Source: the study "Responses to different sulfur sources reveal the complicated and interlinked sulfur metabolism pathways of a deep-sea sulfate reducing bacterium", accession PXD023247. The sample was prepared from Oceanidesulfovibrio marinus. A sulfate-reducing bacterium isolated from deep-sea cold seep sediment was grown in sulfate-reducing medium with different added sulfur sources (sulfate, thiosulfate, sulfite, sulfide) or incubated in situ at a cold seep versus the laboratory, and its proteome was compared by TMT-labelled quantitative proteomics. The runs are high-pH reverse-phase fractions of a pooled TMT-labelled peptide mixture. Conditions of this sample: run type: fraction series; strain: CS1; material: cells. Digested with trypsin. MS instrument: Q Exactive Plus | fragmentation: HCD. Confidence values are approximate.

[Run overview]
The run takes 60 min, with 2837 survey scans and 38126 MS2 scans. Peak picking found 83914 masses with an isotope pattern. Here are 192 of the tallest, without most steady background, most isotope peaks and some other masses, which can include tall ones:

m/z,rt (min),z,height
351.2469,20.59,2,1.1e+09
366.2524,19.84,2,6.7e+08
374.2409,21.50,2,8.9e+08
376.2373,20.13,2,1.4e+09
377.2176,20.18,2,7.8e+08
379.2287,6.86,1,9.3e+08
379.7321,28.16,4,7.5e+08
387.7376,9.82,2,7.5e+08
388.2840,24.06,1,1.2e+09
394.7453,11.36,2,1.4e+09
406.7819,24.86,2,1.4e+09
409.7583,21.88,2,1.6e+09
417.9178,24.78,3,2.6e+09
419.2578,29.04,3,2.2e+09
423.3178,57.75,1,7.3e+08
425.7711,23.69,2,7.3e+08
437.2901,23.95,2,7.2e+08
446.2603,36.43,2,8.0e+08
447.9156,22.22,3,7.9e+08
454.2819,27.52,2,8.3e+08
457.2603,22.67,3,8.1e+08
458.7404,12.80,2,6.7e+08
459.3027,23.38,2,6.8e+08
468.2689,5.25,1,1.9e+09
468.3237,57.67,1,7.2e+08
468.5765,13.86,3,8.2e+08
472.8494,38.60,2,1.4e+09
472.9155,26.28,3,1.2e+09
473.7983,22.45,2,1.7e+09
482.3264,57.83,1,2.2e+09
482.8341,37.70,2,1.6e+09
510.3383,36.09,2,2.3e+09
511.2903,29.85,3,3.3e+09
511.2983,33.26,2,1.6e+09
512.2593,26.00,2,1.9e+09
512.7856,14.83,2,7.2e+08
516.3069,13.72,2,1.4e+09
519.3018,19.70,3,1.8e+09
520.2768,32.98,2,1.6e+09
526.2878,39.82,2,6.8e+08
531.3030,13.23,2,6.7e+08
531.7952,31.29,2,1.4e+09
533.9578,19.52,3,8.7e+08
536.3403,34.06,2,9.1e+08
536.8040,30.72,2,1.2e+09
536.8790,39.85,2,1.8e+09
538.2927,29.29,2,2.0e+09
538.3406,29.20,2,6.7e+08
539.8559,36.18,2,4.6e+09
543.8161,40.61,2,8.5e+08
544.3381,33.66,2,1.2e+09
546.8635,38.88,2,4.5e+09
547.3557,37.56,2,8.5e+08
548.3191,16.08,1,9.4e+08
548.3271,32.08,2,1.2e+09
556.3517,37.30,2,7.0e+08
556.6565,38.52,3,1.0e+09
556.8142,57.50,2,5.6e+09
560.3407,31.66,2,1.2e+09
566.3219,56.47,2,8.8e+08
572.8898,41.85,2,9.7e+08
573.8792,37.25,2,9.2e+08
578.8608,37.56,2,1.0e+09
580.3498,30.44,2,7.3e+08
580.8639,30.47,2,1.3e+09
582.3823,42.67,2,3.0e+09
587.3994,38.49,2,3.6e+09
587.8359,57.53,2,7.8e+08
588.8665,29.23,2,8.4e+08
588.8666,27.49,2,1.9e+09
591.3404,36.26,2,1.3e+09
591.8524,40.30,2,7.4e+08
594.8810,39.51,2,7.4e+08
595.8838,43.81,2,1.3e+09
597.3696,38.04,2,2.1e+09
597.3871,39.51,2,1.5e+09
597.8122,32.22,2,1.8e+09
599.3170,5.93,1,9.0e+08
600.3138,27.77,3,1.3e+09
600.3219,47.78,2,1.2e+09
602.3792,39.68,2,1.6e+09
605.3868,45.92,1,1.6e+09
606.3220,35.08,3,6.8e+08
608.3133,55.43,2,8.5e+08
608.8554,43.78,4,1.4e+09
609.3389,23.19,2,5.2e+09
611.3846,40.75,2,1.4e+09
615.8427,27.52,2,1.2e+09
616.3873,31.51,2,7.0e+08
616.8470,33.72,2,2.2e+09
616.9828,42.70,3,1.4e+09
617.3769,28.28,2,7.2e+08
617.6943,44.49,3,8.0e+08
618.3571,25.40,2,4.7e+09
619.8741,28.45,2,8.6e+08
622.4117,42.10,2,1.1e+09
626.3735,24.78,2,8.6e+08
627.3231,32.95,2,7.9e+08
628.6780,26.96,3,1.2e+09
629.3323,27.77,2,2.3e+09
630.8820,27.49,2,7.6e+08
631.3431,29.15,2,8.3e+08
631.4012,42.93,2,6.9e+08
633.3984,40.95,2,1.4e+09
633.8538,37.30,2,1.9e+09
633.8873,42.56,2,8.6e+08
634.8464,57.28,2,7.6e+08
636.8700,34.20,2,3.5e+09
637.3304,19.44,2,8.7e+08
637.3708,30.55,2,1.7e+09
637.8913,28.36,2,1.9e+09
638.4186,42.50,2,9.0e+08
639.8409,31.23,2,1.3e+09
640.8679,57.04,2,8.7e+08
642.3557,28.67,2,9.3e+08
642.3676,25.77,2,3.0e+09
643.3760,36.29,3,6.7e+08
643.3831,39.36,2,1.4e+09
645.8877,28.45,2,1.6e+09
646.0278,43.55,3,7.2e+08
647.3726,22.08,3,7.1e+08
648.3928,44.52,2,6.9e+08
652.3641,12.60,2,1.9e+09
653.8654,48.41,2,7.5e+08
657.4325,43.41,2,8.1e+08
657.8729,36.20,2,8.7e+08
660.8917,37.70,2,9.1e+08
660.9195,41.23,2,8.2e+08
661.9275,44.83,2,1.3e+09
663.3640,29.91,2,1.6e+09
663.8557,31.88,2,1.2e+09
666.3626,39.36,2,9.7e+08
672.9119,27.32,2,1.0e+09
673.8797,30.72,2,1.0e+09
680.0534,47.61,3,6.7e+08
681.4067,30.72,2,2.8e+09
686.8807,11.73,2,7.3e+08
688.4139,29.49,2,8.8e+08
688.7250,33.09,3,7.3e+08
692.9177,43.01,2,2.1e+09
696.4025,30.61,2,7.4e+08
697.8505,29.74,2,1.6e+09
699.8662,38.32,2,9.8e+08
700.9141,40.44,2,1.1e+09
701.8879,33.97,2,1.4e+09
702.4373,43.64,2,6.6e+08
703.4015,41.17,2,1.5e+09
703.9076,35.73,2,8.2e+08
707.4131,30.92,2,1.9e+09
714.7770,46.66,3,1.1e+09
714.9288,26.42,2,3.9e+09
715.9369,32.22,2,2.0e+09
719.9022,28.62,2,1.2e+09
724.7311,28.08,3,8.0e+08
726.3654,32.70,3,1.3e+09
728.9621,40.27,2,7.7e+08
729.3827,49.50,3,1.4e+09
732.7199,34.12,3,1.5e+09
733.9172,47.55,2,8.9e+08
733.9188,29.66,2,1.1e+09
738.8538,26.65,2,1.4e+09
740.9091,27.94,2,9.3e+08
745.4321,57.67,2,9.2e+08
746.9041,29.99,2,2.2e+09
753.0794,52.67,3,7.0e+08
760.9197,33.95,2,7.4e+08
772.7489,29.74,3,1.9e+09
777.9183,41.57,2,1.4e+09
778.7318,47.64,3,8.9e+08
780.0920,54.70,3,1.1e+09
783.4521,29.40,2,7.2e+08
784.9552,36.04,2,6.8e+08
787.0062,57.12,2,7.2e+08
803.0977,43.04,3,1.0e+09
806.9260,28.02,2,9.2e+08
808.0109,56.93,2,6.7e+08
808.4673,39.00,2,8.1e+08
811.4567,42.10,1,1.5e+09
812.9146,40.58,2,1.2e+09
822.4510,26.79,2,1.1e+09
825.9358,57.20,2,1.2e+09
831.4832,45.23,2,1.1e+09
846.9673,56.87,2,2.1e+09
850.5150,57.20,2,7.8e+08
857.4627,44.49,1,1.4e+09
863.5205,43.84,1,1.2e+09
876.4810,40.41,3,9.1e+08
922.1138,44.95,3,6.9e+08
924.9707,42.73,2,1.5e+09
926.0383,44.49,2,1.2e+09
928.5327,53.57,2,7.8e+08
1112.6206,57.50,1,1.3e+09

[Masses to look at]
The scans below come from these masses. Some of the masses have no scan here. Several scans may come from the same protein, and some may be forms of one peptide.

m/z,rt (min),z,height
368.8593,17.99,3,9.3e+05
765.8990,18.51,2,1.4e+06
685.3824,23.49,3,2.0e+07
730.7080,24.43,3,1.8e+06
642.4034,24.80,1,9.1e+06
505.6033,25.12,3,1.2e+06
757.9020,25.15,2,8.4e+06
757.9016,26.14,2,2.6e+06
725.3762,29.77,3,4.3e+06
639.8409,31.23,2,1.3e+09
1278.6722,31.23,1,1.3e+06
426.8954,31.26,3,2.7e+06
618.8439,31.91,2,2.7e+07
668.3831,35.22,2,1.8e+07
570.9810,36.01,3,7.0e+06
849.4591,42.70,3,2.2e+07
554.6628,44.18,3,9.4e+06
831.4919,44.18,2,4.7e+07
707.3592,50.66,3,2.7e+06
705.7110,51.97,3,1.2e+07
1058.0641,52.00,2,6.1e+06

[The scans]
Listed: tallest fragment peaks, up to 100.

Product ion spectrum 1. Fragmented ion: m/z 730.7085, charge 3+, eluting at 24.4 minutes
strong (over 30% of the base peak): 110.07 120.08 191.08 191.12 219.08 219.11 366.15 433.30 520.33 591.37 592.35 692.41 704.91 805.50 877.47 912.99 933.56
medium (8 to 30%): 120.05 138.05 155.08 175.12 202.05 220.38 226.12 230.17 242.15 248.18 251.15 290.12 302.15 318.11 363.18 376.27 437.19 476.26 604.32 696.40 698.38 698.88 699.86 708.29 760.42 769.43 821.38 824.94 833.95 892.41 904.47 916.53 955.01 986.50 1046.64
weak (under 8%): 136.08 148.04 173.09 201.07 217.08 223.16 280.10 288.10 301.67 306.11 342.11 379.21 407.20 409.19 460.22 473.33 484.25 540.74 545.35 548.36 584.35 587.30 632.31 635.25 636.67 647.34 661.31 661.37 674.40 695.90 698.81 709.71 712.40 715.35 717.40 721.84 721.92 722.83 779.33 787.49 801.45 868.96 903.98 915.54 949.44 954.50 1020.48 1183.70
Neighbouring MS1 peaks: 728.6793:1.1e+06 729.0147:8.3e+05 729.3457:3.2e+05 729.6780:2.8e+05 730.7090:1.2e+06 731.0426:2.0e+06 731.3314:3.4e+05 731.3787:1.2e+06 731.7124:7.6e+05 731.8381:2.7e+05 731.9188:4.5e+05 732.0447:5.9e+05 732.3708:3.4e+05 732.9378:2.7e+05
Proposed sequence: FAM[+15.9949]ASEEPQHIQLTASGK[+229.1629] - 0.99
Source protein: DNA-directed RNA polymerase subunit alpha (rpoA, A0A6P1ZEJ3)
Annotation: y1 +K[+229.1629] at 376.27 | y2 +G at 433.30 | y3 +S at 520.33 | y4 +A at 591.37 | y5 +T at 692.41 | y6 +L at 805.50 | y7 +Q at 933.56 | y8 +I at 1046.64 | y9 +H at 1183.70 | y9^2 at 592.35 | y11^2 +PQ at 704.91 | y12^2 +E at 769.43 | y13^2 +E at 833.95 | y14^2 +S at 877.47 | y15^2 +A at 912.99 | y16^2 +M[+15.9949] at 986.50 | b2 +FA at 219.11 | b3 +M[+15.9949] at 366.15 | b4 +A at 437.19 | y5-18 at 674.40 | y6-18 at 787.49 | y7-18 at 915.54 | y7-17 at 916.53 | y11-18^2 at 695.90 | y12-18^2 at 760.42 | y13-18^2 at 824.94 | y14-17^2 at 868.96 | y15-18^2 at 903.98 | y15-17^2 at 904.47 | y16-64^2 at 954.50 | b3-64 at 302.15 | b5-64 at 460.22 | b6-18 at 635.25 | a2 at 191.12 | a4 at 409.19 | internal TA-18 at 155.08 | internal TA at 173.09 | internal AM[+15.9949]-28 at 191.08 | internal SE at 217.08 | internal AM[+15.9949] at 219.08 | internal HI-28 at 223.16 | internal PQ at 226.12 | internal IQ at 242.15 | internal HI at 251.15 | internal M[+15.9949]AS-18 at 288.10 | internal AM[+15.9949]A at 290.12 | internal M[+15.9949]AS at 306.11 | internal PQH at 363.18 | internal QHI at 379.21 | internal PQHI at 476.26 | internal PQHIQ at 604.32 | internal PQHIQL at 717.40 | imm(H) at 110.07 | imm(F) at 120.08 | tag ion at 230.17 | y11-18^2 isotope at 696.40 | y16-64^2 isotope at 955.01

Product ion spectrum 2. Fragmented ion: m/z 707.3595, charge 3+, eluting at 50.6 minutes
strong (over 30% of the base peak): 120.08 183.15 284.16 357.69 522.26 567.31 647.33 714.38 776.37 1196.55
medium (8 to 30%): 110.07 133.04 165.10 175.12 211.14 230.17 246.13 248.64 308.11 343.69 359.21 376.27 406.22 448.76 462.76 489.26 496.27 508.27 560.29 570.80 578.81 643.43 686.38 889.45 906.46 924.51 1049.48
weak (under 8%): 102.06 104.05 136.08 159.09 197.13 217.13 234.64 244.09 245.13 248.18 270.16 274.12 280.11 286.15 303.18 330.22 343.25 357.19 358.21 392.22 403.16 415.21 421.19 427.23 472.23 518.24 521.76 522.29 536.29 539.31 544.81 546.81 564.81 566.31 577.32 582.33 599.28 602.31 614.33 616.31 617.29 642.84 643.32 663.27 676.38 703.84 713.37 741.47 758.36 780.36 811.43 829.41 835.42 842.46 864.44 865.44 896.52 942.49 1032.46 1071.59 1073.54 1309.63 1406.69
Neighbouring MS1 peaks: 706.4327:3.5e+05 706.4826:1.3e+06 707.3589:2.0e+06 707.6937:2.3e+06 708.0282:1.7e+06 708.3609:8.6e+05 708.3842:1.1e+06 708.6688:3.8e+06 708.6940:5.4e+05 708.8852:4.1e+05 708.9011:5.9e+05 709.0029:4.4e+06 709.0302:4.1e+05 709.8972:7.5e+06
Proposed sequence: [+229.1629]-EHAFPIFC[+57.0215]LESAWQR - 0.99
Source protein: DNA polymerase III subunit delta (E8L03_06665, A0ABX6NDE8)
Annotation: y1 +R at 175.12 | y2 +Q at 303.18 | y3 +W at 489.26 | y3^2 at 245.13 | y4 +A at 560.29 | y5 +S at 647.33 | y6 +E at 776.37 | y7 +L at 889.45 | y8 +C[+57.0215] at 1049.48 | y9 +F at 1196.55 | y10 +I at 1309.63 | y11 +P at 1406.69 | y11^2 at 703.84 | b1 +[+229.1629]-E at 359.21 | b2 +H at 496.27 | b2^2 at 248.64 | b3 +A at 567.31 | b3^2 at 284.16 | b4 +F at 714.38 | b4^2 at 357.69 | b5 +P at 811.43 | b5^2 at 406.22 | b6 +I at 924.51 | b6^2 at 462.76 | b7 +F at 1071.59 | b7^2 at 536.29 | b8^2 +C[+57.0215] at 616.31 | y2-17 at 286.15 | y3-17 at 472.23 | y6-18 at 758.36 | y8-17 at 1032.46 | a3 at 539.31 | a4 at 686.38 | a6 at 896.52 | internal PI-28 at 183.15 | internal PI at 211.14 | internal C[+57.0215]L-28 at 246.13 | internal C[+57.0215]L at 274.12 | internal FC[+57.0215]-28 at 280.11 | internal FC[+57.0215] at 308.11 | internal FPI at 358.21 | internal C[+57.0215]LE at 403.16 | internal IFC[+57.0215] at 421.19 | internal PIFC[+57.0215] at 518.24 | imm(E) at 102.06 | imm(H) at 110.07 | imm(F) at 120.08 | imm(C(cam)) at 133.04 | imm(W) at 159.09 | tag ion at 230.17

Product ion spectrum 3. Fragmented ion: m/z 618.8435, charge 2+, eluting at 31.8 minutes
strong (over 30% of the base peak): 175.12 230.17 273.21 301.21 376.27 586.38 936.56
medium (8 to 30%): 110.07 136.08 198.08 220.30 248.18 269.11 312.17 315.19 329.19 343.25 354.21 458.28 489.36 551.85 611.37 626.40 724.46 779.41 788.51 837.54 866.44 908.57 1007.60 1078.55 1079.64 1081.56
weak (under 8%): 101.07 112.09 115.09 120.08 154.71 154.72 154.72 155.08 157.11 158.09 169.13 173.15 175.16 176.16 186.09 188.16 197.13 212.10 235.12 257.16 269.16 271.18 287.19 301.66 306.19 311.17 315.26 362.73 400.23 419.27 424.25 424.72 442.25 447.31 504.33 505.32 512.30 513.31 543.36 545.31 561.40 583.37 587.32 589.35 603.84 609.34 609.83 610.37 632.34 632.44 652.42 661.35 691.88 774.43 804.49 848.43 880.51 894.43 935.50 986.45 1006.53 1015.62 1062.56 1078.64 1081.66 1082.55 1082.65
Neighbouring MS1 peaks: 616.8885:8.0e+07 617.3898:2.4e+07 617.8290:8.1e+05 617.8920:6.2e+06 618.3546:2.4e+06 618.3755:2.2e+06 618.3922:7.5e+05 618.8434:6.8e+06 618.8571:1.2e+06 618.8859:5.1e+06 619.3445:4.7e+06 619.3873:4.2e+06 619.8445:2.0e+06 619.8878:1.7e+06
Proposed sequence: [+229.1629]-LDSSFSPVR - 0.99
Source protein: DNA-directed RNA polymerase subunit alpha (rpoA, A0A6P1ZEJ3)
Annotation: y1 +R at 175.12 | y8 at 894.43 | b1 +[+229.1629]-L at 343.25 | b2 +D at 458.28 | b3 +S at 545.31 | b4 +S at 632.34 | b5 +F at 779.41 | b6 +S at 866.44 | b8 +PV at 1062.56 | y1-18 at 157.11 | y1-17 at 158.09 | y2-17 at 257.16 | y3-17 at 354.21 | y5-18 at 587.32 | b6-18 at 848.43 | a1 at 315.26 | precursor-18^2 at 609.83 | imm(R-17) at 112.09 | imm(F) at 120.08 | tag ion at 230.17
Likely also present: [+229.1629]-APNVILAPGR, charge 2, m/z 618.89; its peaks: y3 at 329.19 | y4 at 400.23 | b3 at 512.30 | y5 at 513.31 | b4 at 611.37 | y6 at 626.40 | b5 at 724.46 | b6 at 837.54 | b7 at 908.57 | y9 at 936.56

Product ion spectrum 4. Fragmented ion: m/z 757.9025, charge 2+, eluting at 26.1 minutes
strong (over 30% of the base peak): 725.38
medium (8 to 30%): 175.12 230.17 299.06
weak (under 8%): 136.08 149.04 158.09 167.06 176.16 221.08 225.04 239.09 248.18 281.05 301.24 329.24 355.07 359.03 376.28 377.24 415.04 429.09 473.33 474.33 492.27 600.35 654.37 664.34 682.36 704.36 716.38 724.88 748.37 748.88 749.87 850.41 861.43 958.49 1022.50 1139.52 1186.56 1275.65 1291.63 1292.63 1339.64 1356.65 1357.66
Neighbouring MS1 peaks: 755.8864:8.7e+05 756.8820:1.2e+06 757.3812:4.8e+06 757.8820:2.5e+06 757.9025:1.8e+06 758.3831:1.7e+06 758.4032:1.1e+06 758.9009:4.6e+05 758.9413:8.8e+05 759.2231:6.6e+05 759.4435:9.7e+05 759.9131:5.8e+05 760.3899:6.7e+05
Proposed sequence: unassigned

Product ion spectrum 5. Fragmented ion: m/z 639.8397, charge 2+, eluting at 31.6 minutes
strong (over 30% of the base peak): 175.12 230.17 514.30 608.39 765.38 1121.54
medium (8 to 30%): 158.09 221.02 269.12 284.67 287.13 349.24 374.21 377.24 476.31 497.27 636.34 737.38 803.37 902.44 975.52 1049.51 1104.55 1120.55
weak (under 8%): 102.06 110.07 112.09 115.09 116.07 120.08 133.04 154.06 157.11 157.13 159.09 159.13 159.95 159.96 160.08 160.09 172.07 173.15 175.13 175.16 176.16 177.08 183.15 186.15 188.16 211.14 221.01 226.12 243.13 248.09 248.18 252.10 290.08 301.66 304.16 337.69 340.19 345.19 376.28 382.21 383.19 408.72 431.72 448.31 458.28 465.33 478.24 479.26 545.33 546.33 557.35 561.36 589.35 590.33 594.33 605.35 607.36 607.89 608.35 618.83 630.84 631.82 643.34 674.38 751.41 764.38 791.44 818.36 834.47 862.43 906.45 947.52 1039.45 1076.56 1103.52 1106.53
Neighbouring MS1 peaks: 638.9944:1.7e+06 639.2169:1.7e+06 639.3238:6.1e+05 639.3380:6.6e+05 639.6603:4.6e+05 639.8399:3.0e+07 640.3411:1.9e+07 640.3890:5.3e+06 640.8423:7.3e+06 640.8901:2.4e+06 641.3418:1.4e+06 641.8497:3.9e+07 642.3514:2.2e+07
Proposed sequence: [+229.1629]-FVC[+57.0215]EPLER - 0.99
Source protein: DNA-directed RNA polymerase subunit alpha (rpoA, A0A6P1ZEJ3)
Annotation: y1 +R at 175.12 | y2 +E at 304.16 | y4 +PL at 514.30 | y5 +E at 643.34 | y6 +C[+57.0215] at 803.37 | y7 +V at 902.44 | b1 +[+229.1629]-F at 377.24 | b2 +V at 476.31 | b3 +C[+57.0215] at 636.34 | b4 +E at 765.38 | b5 +P at 862.43 | b6 +L at 975.52 | b7 +E at 1104.55 | y1-18 at 157.11 | y1-17 at 158.09 | y2-17 at 287.13 | y4-17 at 497.27 | a1 at 349.24 | a2 at 448.31 | a3 at 608.35 | a4 at 737.38 | a6 at 947.52 | a7 at 1076.56 | precursor-18^2 at 630.84 | internal PL-28 at 183.15 | internal PL at 211.14 | internal LE at 243.13 | internal C[+57.0215]E at 290.08 | internal EPL at 340.19 | imm(E) at 102.06 | imm(R-17) at 112.09 | imm(F) at 120.08 | imm(C(cam)) at 133.04 | tag ion at 230.17

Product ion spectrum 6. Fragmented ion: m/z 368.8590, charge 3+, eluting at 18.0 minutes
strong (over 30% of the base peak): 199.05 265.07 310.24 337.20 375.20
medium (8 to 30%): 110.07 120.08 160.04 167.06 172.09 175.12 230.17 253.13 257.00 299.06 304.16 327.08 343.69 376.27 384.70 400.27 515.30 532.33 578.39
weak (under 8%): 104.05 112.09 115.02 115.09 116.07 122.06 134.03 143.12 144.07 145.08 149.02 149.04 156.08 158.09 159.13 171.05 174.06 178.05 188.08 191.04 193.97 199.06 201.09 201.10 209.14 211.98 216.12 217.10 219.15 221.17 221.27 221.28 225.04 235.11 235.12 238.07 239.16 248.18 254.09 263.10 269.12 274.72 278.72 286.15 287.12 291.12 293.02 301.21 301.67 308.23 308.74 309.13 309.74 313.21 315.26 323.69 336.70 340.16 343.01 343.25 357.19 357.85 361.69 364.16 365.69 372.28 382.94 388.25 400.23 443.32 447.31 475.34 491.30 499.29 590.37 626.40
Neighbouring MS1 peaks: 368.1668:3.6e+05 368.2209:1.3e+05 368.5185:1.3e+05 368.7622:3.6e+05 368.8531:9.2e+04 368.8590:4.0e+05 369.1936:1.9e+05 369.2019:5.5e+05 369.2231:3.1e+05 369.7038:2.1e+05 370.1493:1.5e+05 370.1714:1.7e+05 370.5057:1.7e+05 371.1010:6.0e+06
Proposed sequence: unassigned

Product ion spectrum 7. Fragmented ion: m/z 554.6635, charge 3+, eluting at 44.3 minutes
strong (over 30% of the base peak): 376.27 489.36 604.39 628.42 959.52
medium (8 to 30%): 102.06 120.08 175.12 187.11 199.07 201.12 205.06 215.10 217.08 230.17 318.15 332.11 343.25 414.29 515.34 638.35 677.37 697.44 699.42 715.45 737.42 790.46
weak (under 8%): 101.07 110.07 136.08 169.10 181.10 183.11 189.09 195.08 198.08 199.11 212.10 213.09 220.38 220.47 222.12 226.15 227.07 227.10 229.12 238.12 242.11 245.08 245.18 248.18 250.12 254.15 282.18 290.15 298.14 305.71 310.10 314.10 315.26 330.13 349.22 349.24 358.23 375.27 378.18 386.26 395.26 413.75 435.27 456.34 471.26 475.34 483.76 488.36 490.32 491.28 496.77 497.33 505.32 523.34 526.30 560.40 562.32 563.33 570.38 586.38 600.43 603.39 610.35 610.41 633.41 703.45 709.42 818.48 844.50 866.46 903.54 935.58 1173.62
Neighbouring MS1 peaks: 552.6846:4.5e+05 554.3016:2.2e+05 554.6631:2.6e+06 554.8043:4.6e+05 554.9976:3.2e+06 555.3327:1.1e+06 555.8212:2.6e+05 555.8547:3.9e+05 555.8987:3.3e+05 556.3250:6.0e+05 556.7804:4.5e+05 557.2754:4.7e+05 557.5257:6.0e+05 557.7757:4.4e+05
Proposed sequence: [+229.1629]-IATLSEDVDLK[+229.1629] - 0.99
Source protein: DNA-directed RNA polymerase subunit alpha (rpoA, A0A6P1ZEJ3)
Annotation: y1 +K[+229.1629] at 376.27 | y2 +L at 489.36 | y2^2 at 245.18 | y3 +D at 604.39 | y4 +V at 703.45 | y5 +D at 818.48 | b1 +[+229.1629]-I at 343.25 | b2 +A at 414.29 | b3 +T at 515.34 | b4 +L at 628.42 | b5 +S at 715.45 | b6 +E at 844.50 | b7 +D at 959.52 | b9 +VD at 1173.62 | y3-18 at 586.38 | b3-18 at 497.33 | b4-18 at 610.41 | b5-18 at 697.44 | a1 at 315.26 | a4 at 600.43 | internal LS-18 at 183.11 | internal DV-28 at 187.11 | internal SE-28 at 189.09 | internal SE-18 at 199.07 | internal LS at 201.12 | internal DV at 215.10 | internal SE at 217.08 | internal ED-18 at 227.07 | internal DL at 229.12 | internal ED at 245.08 | internal SED-18 at 314.10 | internal DVD at 330.13 | internal SED at 332.11 | imm(E) at 102.06 | tag ion at 230.17

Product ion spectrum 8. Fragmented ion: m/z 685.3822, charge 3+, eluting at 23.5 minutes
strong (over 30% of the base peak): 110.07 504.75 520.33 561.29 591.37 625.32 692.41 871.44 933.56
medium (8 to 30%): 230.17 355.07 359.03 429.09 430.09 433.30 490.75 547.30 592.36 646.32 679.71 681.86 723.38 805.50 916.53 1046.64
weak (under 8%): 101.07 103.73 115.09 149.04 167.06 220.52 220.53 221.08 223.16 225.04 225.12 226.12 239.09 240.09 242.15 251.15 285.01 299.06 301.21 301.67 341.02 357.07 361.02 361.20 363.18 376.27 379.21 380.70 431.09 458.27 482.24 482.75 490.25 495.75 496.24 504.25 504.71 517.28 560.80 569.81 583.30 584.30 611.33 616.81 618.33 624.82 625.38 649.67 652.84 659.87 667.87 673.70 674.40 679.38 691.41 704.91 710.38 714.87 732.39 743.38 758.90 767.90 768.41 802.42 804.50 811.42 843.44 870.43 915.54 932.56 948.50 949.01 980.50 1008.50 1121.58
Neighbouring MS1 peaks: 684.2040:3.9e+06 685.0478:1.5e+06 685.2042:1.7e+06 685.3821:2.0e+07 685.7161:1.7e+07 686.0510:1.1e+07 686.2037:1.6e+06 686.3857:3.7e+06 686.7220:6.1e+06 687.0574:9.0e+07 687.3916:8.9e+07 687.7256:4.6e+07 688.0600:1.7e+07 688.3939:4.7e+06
Relative to scan 1, the neutral mass is about 135.98 Da lighter. Shared peaks include scan 1's y3, y4, y5, y6, y7, y8, y9^2 and y11^2. Shifted by that mass: scan 1's b4 to 301.21 (b1 here).
Proposed sequence: [+229.1629]-ASEEPQHIQLTASGK[+229.1629] - 0.99
Source protein: DNA-directed RNA polymerase subunit alpha (rpoA, A0A6P1ZEJ3)
Annotation: y1 +K[+229.1629] at 376.27 | y2 +G at 433.30 | y3 +S at 520.33 | y4 +A at 591.37 | y5 +T at 692.41 | y6 +L at 805.50 | y7 +Q at 933.56 | y8 +I at 1046.64 | y9^2 +H at 592.36 | y11^2 +PQ at 704.91 | b1 +[+229.1629]-A at 301.21 | b3 +SE at 517.28 | b4 +E at 646.32 | b5 +P at 743.38 | b6 +Q at 871.44 | b7 +H at 1008.50 | b7^2 at 504.75 | b8 +I at 1121.58 | b8^2 at 561.29 | b9^2 +Q at 625.32 | b10^2 +L at 681.86 | b11^2 +T at 732.39 | b12^2 +A at 767.90 | b13^2 +S at 811.42 | y5-18 at 674.40 | y7-18 at 915.54 | y7-17 at 916.53 | y7-18^2 at 458.27 | b7-18^2 at 495.75 | b7-17^2 at 496.24 | b9-17^2 at 616.81 | b11-18^2 at 723.38 | b12-18^2 at 758.90 | b13-18^2 at 802.42 | a4 at 618.33 | a6 at 843.44 | a7 at 980.50 | precursor-18^3 at 679.38 | precursor-17^3 at 679.71 | internal HI-28 at 223.16 | internal PQ at 226.12 | internal IQ at 242.15 | internal HI at 251.15 | internal PQH at 363.18 | internal QHI at 379.21 | imm(Q) at 101.07 | imm(H) at 110.07 | tag ion at 230.17 | b12^2 isotope at 768.41

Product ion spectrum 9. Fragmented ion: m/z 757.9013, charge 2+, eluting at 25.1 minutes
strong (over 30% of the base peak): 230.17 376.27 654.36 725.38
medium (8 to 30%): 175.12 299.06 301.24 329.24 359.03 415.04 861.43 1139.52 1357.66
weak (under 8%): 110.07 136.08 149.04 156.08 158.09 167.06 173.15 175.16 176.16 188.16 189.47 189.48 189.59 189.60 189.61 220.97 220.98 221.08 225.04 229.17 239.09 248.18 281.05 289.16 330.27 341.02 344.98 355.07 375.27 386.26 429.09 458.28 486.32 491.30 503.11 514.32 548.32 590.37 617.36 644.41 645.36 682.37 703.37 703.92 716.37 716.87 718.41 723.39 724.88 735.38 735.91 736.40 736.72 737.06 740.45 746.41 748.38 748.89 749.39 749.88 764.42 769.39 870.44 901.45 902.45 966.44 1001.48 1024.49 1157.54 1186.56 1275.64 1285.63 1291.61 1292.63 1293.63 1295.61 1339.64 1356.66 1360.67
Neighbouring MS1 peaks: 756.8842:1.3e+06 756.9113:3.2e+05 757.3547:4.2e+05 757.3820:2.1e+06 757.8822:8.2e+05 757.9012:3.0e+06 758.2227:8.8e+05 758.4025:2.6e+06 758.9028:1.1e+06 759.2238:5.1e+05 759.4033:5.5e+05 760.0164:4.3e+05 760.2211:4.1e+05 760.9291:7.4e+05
Proposed sequence: [+229.1629]-VGQMTN[+0.9840]YDK[+229.1629] - 0.99
Source protein: DNA-directed RNA polymerase subunit alpha (rpoA, A0A6P1ZEJ3)
Annotation: y1 +K[+229.1629] at 376.27 | y2 +D at 491.30 | y3 +Y at 654.36 | y4 +N[+0.9840] at 769.39 | y5 +T at 870.44 | y6 +M at 1001.48 | y8 +GQ at 1186.56 | b1 +[+229.1629]-V at 329.24 | b2 +G at 386.26 | b3 +Q at 514.32 | b4 +M at 645.36 | b5 +T at 746.41 | b6 +N[+0.9840] at 861.43 | b7 +Y at 1024.49 | b8 +D at 1139.52 | a1 at 301.24 | a3 at 486.32 | a4 at 617.36 | a5 at 718.41 | precursor-18^2 at 748.89 | precursor-17^2 at 749.39 | imm(Y) at 136.08 | tag ion at 230.17

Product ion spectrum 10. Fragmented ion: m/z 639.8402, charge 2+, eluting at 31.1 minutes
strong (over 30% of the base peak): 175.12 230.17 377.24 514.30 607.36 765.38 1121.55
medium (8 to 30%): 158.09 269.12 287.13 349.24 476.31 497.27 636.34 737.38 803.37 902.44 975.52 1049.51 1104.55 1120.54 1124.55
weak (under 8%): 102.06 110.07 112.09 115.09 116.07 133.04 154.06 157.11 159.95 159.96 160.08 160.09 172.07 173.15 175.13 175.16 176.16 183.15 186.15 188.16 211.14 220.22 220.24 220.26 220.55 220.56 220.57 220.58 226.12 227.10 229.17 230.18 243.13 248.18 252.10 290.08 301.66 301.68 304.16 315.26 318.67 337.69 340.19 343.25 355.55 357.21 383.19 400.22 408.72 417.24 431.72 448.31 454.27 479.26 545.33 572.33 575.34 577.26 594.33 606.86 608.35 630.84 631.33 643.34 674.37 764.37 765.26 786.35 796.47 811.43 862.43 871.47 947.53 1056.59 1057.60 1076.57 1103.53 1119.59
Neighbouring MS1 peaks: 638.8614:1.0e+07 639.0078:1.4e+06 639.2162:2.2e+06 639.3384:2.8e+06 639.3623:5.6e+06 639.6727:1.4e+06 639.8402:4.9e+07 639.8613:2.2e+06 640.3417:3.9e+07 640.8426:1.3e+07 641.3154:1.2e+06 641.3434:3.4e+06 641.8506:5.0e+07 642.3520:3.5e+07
Same precursor as scan 5. Shared peaks include scan 5's b6, b7, y1, y2, y4, y5, y6 and y7.
Proposed sequence: [+229.1629]-FVC[+57.0215]EPLER - 0.99
Source protein: DNA-directed RNA polymerase subunit alpha (rpoA, A0A6P1ZEJ3)
Annotation: y1 +R at 175.12 | y2 +E at 304.16 | y3 +L at 417.24 | y4 +P at 514.30 | y5 +E at 643.34 | y6 +C[+57.0215] at 803.37 | y7 +V at 902.44 | b1 +[+229.1629]-F at 377.24 | b2 +V at 476.31 | b3 +C[+57.0215] at 636.34 | b4 +E at 765.38 | b5 +P at 862.43 | b6 +L at 975.52 | b7 +E at 1104.55 | y1-18 at 157.11 | y1-17 at 158.09 | y2-17 at 287.13 | y3-17 at 400.22 | y4-17 at 497.27 | y6-17 at 786.35 | a1 at 349.24 | a2 at 448.31 | a4 at 737.38 | a6 at 947.53 | a7 at 1076.57 | precursor-18^2 at 630.84 | precursor-17^2 at 631.33 | internal PL-28 at 183.15 | internal PL at 211.14 | internal EP at 227.10 | internal LE at 243.13 | internal C[+57.0215]E at 290.08 | internal EPL at 340.19 | imm(E) at 102.06 | imm(R-17) at 112.09 | imm(C(cam)) at 133.04 | tag ion at 230.17

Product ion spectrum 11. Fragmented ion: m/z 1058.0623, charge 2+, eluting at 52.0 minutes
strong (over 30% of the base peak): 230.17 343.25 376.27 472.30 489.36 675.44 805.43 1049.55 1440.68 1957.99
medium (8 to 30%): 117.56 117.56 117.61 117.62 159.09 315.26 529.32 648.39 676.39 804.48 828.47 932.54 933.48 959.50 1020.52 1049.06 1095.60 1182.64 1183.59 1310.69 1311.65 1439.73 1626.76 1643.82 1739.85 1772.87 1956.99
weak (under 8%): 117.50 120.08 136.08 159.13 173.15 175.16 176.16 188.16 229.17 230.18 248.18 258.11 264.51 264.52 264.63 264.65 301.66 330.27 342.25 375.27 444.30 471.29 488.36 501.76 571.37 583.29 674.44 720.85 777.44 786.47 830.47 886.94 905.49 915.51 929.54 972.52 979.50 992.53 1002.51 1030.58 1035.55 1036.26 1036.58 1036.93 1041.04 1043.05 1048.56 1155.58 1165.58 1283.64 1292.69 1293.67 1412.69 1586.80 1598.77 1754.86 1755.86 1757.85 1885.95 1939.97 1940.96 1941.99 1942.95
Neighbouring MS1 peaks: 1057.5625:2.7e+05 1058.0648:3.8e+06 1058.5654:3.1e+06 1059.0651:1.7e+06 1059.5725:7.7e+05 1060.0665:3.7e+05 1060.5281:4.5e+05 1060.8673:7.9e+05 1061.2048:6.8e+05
Proposed sequence: [+229.1629]-IEGFEQSYQEWLK[+229.1629] - 0.99
Source protein: DNA-directed RNA polymerase subunit alpha (rpoA, A0A6P1ZEJ3)
Annotation: y1 +K[+229.1629] at 376.27 | y2 +L at 489.36 | y3 +W at 675.44 | y4 +E at 804.48 | y5 +Q at 932.54 | y6 +Y at 1095.60 | y7 +S at 1182.64 | y8 +Q at 1310.69 | y9 +E at 1439.73 | y10 +F at 1586.80 | y11 +G at 1643.82 | y12 +E at 1772.87 | y12^2 at 886.94 | b1 +[+229.1629]-I at 343.25 | b2 +E at 472.30 | b3 +G at 529.32 | b4 +F at 676.39 | b5 +E at 805.43 | b6 +Q at 933.48 | b7 +S at 1020.52 | b8 +Y at 1183.59 | b9 +Q at 1311.65 | b10 +E at 1440.68 | b11 +W at 1626.76 | b12 +L at 1739.85 | y4-18 at 786.47 | y5-17 at 915.51 | y8-18 at 1292.69 | y8-17 at 1293.67 | y12-18 at 1754.86 | b7-18 at 1002.51 | b8-18 at 1165.58 | a1 at 315.26 | a2 at 444.30 | a4 at 648.39 | a5 at 777.44 | a6 at 905.49 | a7 at 992.53 | a8 at 1155.58 | a10 at 1412.69 | a11 at 1598.77 | precursor-18^2 at 1049.06 | precursor-17^2 at 1049.55 | internal EQ at 258.11 | imm(F) at 120.08 | imm(Y) at 136.08 | imm(W) at 159.09 | tag ion at 230.17 | y12-18 isotope at 1755.86

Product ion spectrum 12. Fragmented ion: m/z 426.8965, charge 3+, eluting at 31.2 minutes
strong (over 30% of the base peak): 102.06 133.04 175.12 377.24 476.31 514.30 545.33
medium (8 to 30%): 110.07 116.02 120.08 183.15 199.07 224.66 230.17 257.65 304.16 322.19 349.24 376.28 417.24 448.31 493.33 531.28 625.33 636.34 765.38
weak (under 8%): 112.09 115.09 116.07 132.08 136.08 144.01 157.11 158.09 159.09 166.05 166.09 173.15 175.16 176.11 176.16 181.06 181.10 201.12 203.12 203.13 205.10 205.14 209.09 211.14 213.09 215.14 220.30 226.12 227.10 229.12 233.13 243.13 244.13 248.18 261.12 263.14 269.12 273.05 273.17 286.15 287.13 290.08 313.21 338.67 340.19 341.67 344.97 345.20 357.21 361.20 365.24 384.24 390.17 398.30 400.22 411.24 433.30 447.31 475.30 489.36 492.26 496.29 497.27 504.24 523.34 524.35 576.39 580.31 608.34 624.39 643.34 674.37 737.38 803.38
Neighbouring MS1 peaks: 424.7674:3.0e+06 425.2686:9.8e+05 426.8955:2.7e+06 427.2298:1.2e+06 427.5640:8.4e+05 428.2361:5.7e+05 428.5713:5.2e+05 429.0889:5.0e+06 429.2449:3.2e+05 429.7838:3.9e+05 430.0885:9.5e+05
The same neutral mass as scan 10, in a different charge state and at about the same time. Shared peaks include scan 10's b3, b4, y1, y2, y3, y4, y5 and y6.
Proposed sequence: [+229.1629]-FVC[+57.0215]EPLER - 0.99
Source protein: DNA-directed RNA polymerase subunit alpha (rpoA, A0A6P1ZEJ3)
Annotation: y1 +R at 175.12 | y2 +E at 304.16 | y3 +L at 417.24 | y4 +P at 514.30 | y4^2 at 257.65 | y5 +E at 643.34 | y6 +C[+57.0215] at 803.38 | b1 +[+229.1629]-F at 377.24 | b2 +V at 476.31 | b3 +C[+57.0215] at 636.34 | b4 +E at 765.38 | y1-18 at 157.11 | y1-17 at 158.09 | y2-18 at 286.15 | y2-17 at 287.13 | y3-17 at 400.22 | y4-18 at 496.29 | y4-17 at 497.27 | y5-18 at 625.33 | a1 at 349.24 | a2 at 448.31 | a3 at 608.34 | a4 at 737.38 | internal PL-28 at 183.15 | internal EP-18 at 209.09 | internal PL at 211.14 | internal LE-28 at 215.14 | internal EP at 227.10 | internal LE at 243.13 | internal C[+57.0215]E at 290.08 | internal EPL at 340.19 | imm(E) at 102.06 | imm(R-17) at 112.09 | imm(F) at 120.08 | imm(C(cam)) at 133.04 | tag ion at 230.17

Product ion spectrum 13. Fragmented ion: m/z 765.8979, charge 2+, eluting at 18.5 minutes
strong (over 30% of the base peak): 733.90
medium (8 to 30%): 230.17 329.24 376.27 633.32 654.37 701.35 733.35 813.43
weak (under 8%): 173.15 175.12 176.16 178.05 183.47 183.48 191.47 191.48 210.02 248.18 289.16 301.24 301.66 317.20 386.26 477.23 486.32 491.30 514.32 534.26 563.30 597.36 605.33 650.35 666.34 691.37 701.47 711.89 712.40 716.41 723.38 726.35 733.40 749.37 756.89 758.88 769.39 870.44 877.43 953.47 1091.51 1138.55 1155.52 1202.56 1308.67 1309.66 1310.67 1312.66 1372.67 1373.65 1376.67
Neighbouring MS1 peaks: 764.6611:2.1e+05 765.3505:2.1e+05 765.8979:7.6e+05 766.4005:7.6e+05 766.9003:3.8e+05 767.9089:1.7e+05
Against scan 9, this peptide measures about 15.99 Da heavier. Recurring here: that scan's b1, b2, b3, y1, y2, y3, y4 and y5. Moved by the same mass: scan 9's b6 to 877.43, b8 to 1155.52, y8 to 1202.56.
Proposed sequence: [+229.1629]-VGQM[+15.9949]TN[+0.9840]YDK[+229.1629] - 0.99
Source protein: DNA-directed RNA polymerase subunit alpha (rpoA, A0A6P1ZEJ3)
Annotation: y1 +K[+229.1629] at 376.27 | y2 +D at 491.30 | y3 +Y at 654.37 | y4 +N[+0.9840] at 769.39 | y5 +T at 870.44 | y8 +GQM[+15.9949] at 1202.56 | b1 +[+229.1629]-V at 329.24 | b2 +G at 386.26 | b3 +Q at 514.32 | b6 +M[+15.9949]TN[+0.9840] at 877.43 | b8 +YD at 1155.52 | y6-64 at 953.47 | y8-64 at 1138.55 | b4-64 at 597.36 | b6-64 at 813.43 | b8-64 at 1091.51 | a1 at 301.24 | a3 at 486.32 | precursor-64^2 at 733.90 | precursor-18^2 at 756.89 | tag ion at 230.17

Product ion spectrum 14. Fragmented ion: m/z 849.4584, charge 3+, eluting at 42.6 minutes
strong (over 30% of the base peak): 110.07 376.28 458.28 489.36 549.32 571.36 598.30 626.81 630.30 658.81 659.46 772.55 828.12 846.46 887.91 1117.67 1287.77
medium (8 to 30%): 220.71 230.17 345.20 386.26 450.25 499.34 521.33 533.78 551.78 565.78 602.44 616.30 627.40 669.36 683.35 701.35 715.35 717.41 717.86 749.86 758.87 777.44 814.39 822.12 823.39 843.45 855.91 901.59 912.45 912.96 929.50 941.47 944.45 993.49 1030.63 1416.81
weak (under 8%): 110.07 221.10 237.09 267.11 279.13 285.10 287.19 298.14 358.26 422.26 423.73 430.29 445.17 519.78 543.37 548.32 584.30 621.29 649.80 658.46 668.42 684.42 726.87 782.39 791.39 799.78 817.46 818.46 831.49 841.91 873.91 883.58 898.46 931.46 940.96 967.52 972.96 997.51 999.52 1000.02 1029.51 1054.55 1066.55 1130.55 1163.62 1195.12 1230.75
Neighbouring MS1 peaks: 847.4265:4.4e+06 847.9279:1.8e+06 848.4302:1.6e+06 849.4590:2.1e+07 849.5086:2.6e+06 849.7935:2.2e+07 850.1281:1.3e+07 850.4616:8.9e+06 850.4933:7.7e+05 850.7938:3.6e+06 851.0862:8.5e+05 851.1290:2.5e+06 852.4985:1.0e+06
Proposed sequence: [+229.1629]-GYVPAEM[+15.9949]HEGLSEEIGLIK[+229.1629] - 0.99
Source protein: DNA-directed RNA polymerase subunit alpha (rpoA, A0A6P1ZEJ3)
Annotation: y1 +K[+229.1629] at 376.28 | y2 +I at 489.36 | y3 +L at 602.44 | y4 +G at 659.46 | y5 +I at 772.55 | y6 +E at 901.59 | y7 +E at 1030.63 | y8 +S at 1117.67 | y9 +L at 1230.75 | y10 +G at 1287.77 | y11 +E at 1416.81 | y12^2 +H at 777.44 | y16^2 at 999.52 | b1 +[+229.1629]-G at 287.19 | b2 +Y at 450.25 | b3 +V at 549.32 | b5 +PA at 717.41 | b6 +E at 846.46 | b7 +M[+15.9949] at 993.49 | b8 +H at 1130.55 | b8^2 at 565.78 | b9^2 +E at 630.30 | b10^2 +G at 658.81 | b11^2 +L at 715.35 | b12^2 +S at 758.87 | b13^2 +E at 823.39 | b14^2 +E at 887.91 | b15^2 +I at 944.45 | b16^2 +G at 972.96 | b17^2 +L at 1029.51 | y1-18 at 358.26 | y6-18 at 883.58 | y16-64^2 at 967.52 | b7-64 at 929.50 | b8-64 at 1066.55 | b9-18^2 at 621.29 | b10-18^2 at 649.80 | b12-18^2 at 749.86 | b13-18^2 at 814.39 | a2 at 422.26 | a3 at 521.33 | a6 at 818.46 | precursor-64^3 at 828.12 | precursor-18^3 at 843.45 | internal HE at 267.11 | internal M[+15.9949]H at 285.10 | internal PAE at 298.14 | internal PAEM[+15.9949] at 445.17 | imm(H) at 110.07 | tag ion at 230.17 | y16^2 isotope at 1000.02

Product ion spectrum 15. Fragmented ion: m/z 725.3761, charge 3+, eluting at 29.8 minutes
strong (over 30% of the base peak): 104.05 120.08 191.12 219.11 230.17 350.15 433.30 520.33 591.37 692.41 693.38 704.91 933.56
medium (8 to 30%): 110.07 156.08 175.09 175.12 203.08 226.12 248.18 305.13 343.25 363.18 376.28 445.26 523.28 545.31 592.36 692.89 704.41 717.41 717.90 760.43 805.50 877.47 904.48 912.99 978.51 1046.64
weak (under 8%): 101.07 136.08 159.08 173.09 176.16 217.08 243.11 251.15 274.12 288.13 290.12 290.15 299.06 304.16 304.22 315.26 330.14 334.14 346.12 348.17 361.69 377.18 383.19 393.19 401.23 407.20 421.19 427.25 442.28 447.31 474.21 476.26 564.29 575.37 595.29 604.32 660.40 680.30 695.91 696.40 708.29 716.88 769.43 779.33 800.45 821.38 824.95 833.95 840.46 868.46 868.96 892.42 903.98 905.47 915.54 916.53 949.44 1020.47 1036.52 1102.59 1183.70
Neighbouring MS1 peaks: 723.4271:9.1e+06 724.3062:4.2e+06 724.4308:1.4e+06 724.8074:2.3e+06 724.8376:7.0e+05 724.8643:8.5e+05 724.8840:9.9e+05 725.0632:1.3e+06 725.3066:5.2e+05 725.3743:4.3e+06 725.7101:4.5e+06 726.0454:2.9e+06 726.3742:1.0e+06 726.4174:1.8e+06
Relative to scan 1, the neutral mass is about 16.00 Da lighter. The peaks in common include that scan's y8, y9, y9^2, y11^2, y12^2, y13^2, y14^2 and y15^2. Shifted by that mass, divided by the ion's charge: scan 1's b3 to 350.15, b4 to 421.19, y16^2 to 978.51.
Proposed sequence: FAMASEEPQHIQLTASGK[+229.1629] - 0.99
Source protein: DNA-directed RNA polymerase subunit alpha (rpoA, A0A6P1ZEJ3)
Annotation: y1 +K[+229.1629] at 376.28 | y2 +G at 433.30 | y3 +S at 520.33 | y4 +A at 591.37 | y5 +T at 692.41 | y6 +L at 805.50 | y7 +Q at 933.56 | y8 +I at 1046.64 | y9 +H at 1183.70 | y9^2 at 592.36 | y11^2 +PQ at 704.91 | y12^2 +E at 769.43 | y13^2 +E at 833.95 | y14^2 +S at 877.47 | y15^2 +A at 912.99 | y16^2 +M at 978.51 | b2 +FA at 219.11 | b3 +M at 350.15 | b4 +A at 421.19 | y7-18 at 915.54 | y7-17 at 916.53 | y11-18^2 at 695.91 | y11-17^2 at 696.40 | y12-18^2 at 760.43 | y13-18^2 at 824.95 | y14-18^2 at 868.46 | y14-17^2 at 868.96 | y15-18^2 at 903.98 | y15-17^2 at 904.48 | a2 at 191.12 | a4 at 393.19 | internal AS at 159.08 | internal TA at 173.09 | internal AM-28 at 175.09 | internal AM at 203.08 | internal SE at 217.08 | internal PQ at 226.12 | internal HI at 251.15 | internal AMA at 274.12 | internal MAS at 290.12 | internal SEE at 346.12 | internal PQH at 363.18 | internal PQHI at 476.26 | internal PQHIQ at 604.32 | internal PQHIQL at 717.41 | imm(Q) at 101.07 | imm(M) at 104.05 | imm(H) at 110.07 | imm(F) at 120.08 | tag ion at 230.17

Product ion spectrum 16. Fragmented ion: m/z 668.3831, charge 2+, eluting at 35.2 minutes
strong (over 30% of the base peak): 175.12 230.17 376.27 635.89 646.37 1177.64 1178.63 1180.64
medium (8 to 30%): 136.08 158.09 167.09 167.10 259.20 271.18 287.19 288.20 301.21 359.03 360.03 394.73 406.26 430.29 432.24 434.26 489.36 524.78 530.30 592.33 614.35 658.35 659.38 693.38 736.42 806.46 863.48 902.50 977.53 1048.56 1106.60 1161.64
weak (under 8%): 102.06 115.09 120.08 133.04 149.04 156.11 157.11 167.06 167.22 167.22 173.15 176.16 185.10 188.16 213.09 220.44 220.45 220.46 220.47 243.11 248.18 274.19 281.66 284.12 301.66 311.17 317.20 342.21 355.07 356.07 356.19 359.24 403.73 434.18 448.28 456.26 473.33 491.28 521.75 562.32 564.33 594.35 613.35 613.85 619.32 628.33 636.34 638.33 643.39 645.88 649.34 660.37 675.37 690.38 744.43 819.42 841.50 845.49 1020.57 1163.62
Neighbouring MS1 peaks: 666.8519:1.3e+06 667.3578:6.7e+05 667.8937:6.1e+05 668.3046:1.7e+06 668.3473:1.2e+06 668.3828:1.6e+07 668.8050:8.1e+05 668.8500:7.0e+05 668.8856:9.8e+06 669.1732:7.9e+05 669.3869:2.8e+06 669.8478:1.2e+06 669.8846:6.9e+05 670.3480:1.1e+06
Proposed sequence: [+229.1629]-GFGTTIGNALR - 0.99
Source protein: DNA-directed RNA polymerase subunit alpha (rpoA, A0A6P1ZEJ3)
Annotation: y1 +R at 175.12 | y2 +L at 288.20 | y3 +A at 359.24 | y5 +GN at 530.30 | y6 +I at 643.39 | y7 +T at 744.43 | y8 +T at 845.49 | y9 +G at 902.50 | b1 +[+229.1629]-G at 287.19 | b2 +F at 434.26 | b3 +G at 491.28 | b4 +T at 592.33 | b5 +T at 693.38 | b6 +I at 806.46 | b7 +G at 863.48 | b8 +N at 977.53 | b9 +A at 1048.56 | b10 +L at 1161.64 | y1-18 at 157.11 | y1-17 at 158.09 | y2-17 at 271.18 | y3-17 at 342.21 | y4-17 at 456.26 | b5-18 at 675.37 | a1 at 259.20 | a2 at 406.26 | a9 at 1020.57 | precursor-18^2 at 659.38 | internal GNA at 243.11 | internal IGNA at 356.19 | imm(F) at 120.08 | tag ion at 230.17

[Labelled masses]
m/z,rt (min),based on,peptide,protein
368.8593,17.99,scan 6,unknown,-
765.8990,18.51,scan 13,[+229.1629]-VGQM[+15.9949]TN[+0.9840]YDK[+229.1629],rpoA
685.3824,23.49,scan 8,[+229.1629]-ASEEPQHIQLTASGK[+229.1629],rpoA
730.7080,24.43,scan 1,FAM[+15.9949]ASEEPQHIQLTASGK[+229.1629],rpoA
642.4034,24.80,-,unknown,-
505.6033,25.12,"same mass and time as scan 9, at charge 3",[+229.1629]-VGQMTN[+0.9840]YDK[+229.1629],rpoA
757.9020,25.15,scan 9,[+229.1629]-VGQMTN[+0.9840]YDK[+229.1629],rpoA
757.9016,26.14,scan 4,unknown,-
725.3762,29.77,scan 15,FAMASEEPQHIQLTASGK[+229.1629],rpoA
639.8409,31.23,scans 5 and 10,[+229.1629]-FVC[+57.0215]EPLER,rpoA
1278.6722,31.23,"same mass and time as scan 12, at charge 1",[+229.1629]-FVC[+57.0215]EPLER,rpoA
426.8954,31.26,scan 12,[+229.1629]-FVC[+57.0215]EPLER,rpoA
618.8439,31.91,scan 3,[+229.1629]-LDSSFSPVR,rpoA
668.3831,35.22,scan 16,[+229.1629]-GFGTTIGNALR,rpoA
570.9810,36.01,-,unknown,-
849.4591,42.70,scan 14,[+229.1629]-GYVPAEM[+15.9949]HEGLSEEIGLIK[+229.1629],rpoA
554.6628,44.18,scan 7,[+229.1629]-IATLSEDVDLK[+229.1629],rpoA
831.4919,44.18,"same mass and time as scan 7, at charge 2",[+229.1629]-IATLSEDVDLK[+229.1629],rpoA
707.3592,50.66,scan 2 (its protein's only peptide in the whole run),[+229.1629]-EHAFPIFC[+57.0215]LESAWQR,DNA polymerase III subunit delta (A0ABX6NDE8) (rests on one peptide)
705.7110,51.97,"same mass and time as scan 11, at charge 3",[+229.1629]-IEGFEQSYQEWLK[+229.1629],rpoA
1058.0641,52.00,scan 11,[+229.1629]-IEGFEQSYQEWLK[+229.1629],rpoA

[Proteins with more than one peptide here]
- Scans 1, 3, 5, 7, 8, 9, 10, 11, 12, 13, 14, 15 and 16: 9 peptides of DNA-directed RNA polymerase subunit alpha (rpoA, A0A6P1ZEJ3). These scans cover residues 37-55, 101-118, 141-151, 161-188, 199-207 and 328-340 of its 347 residues.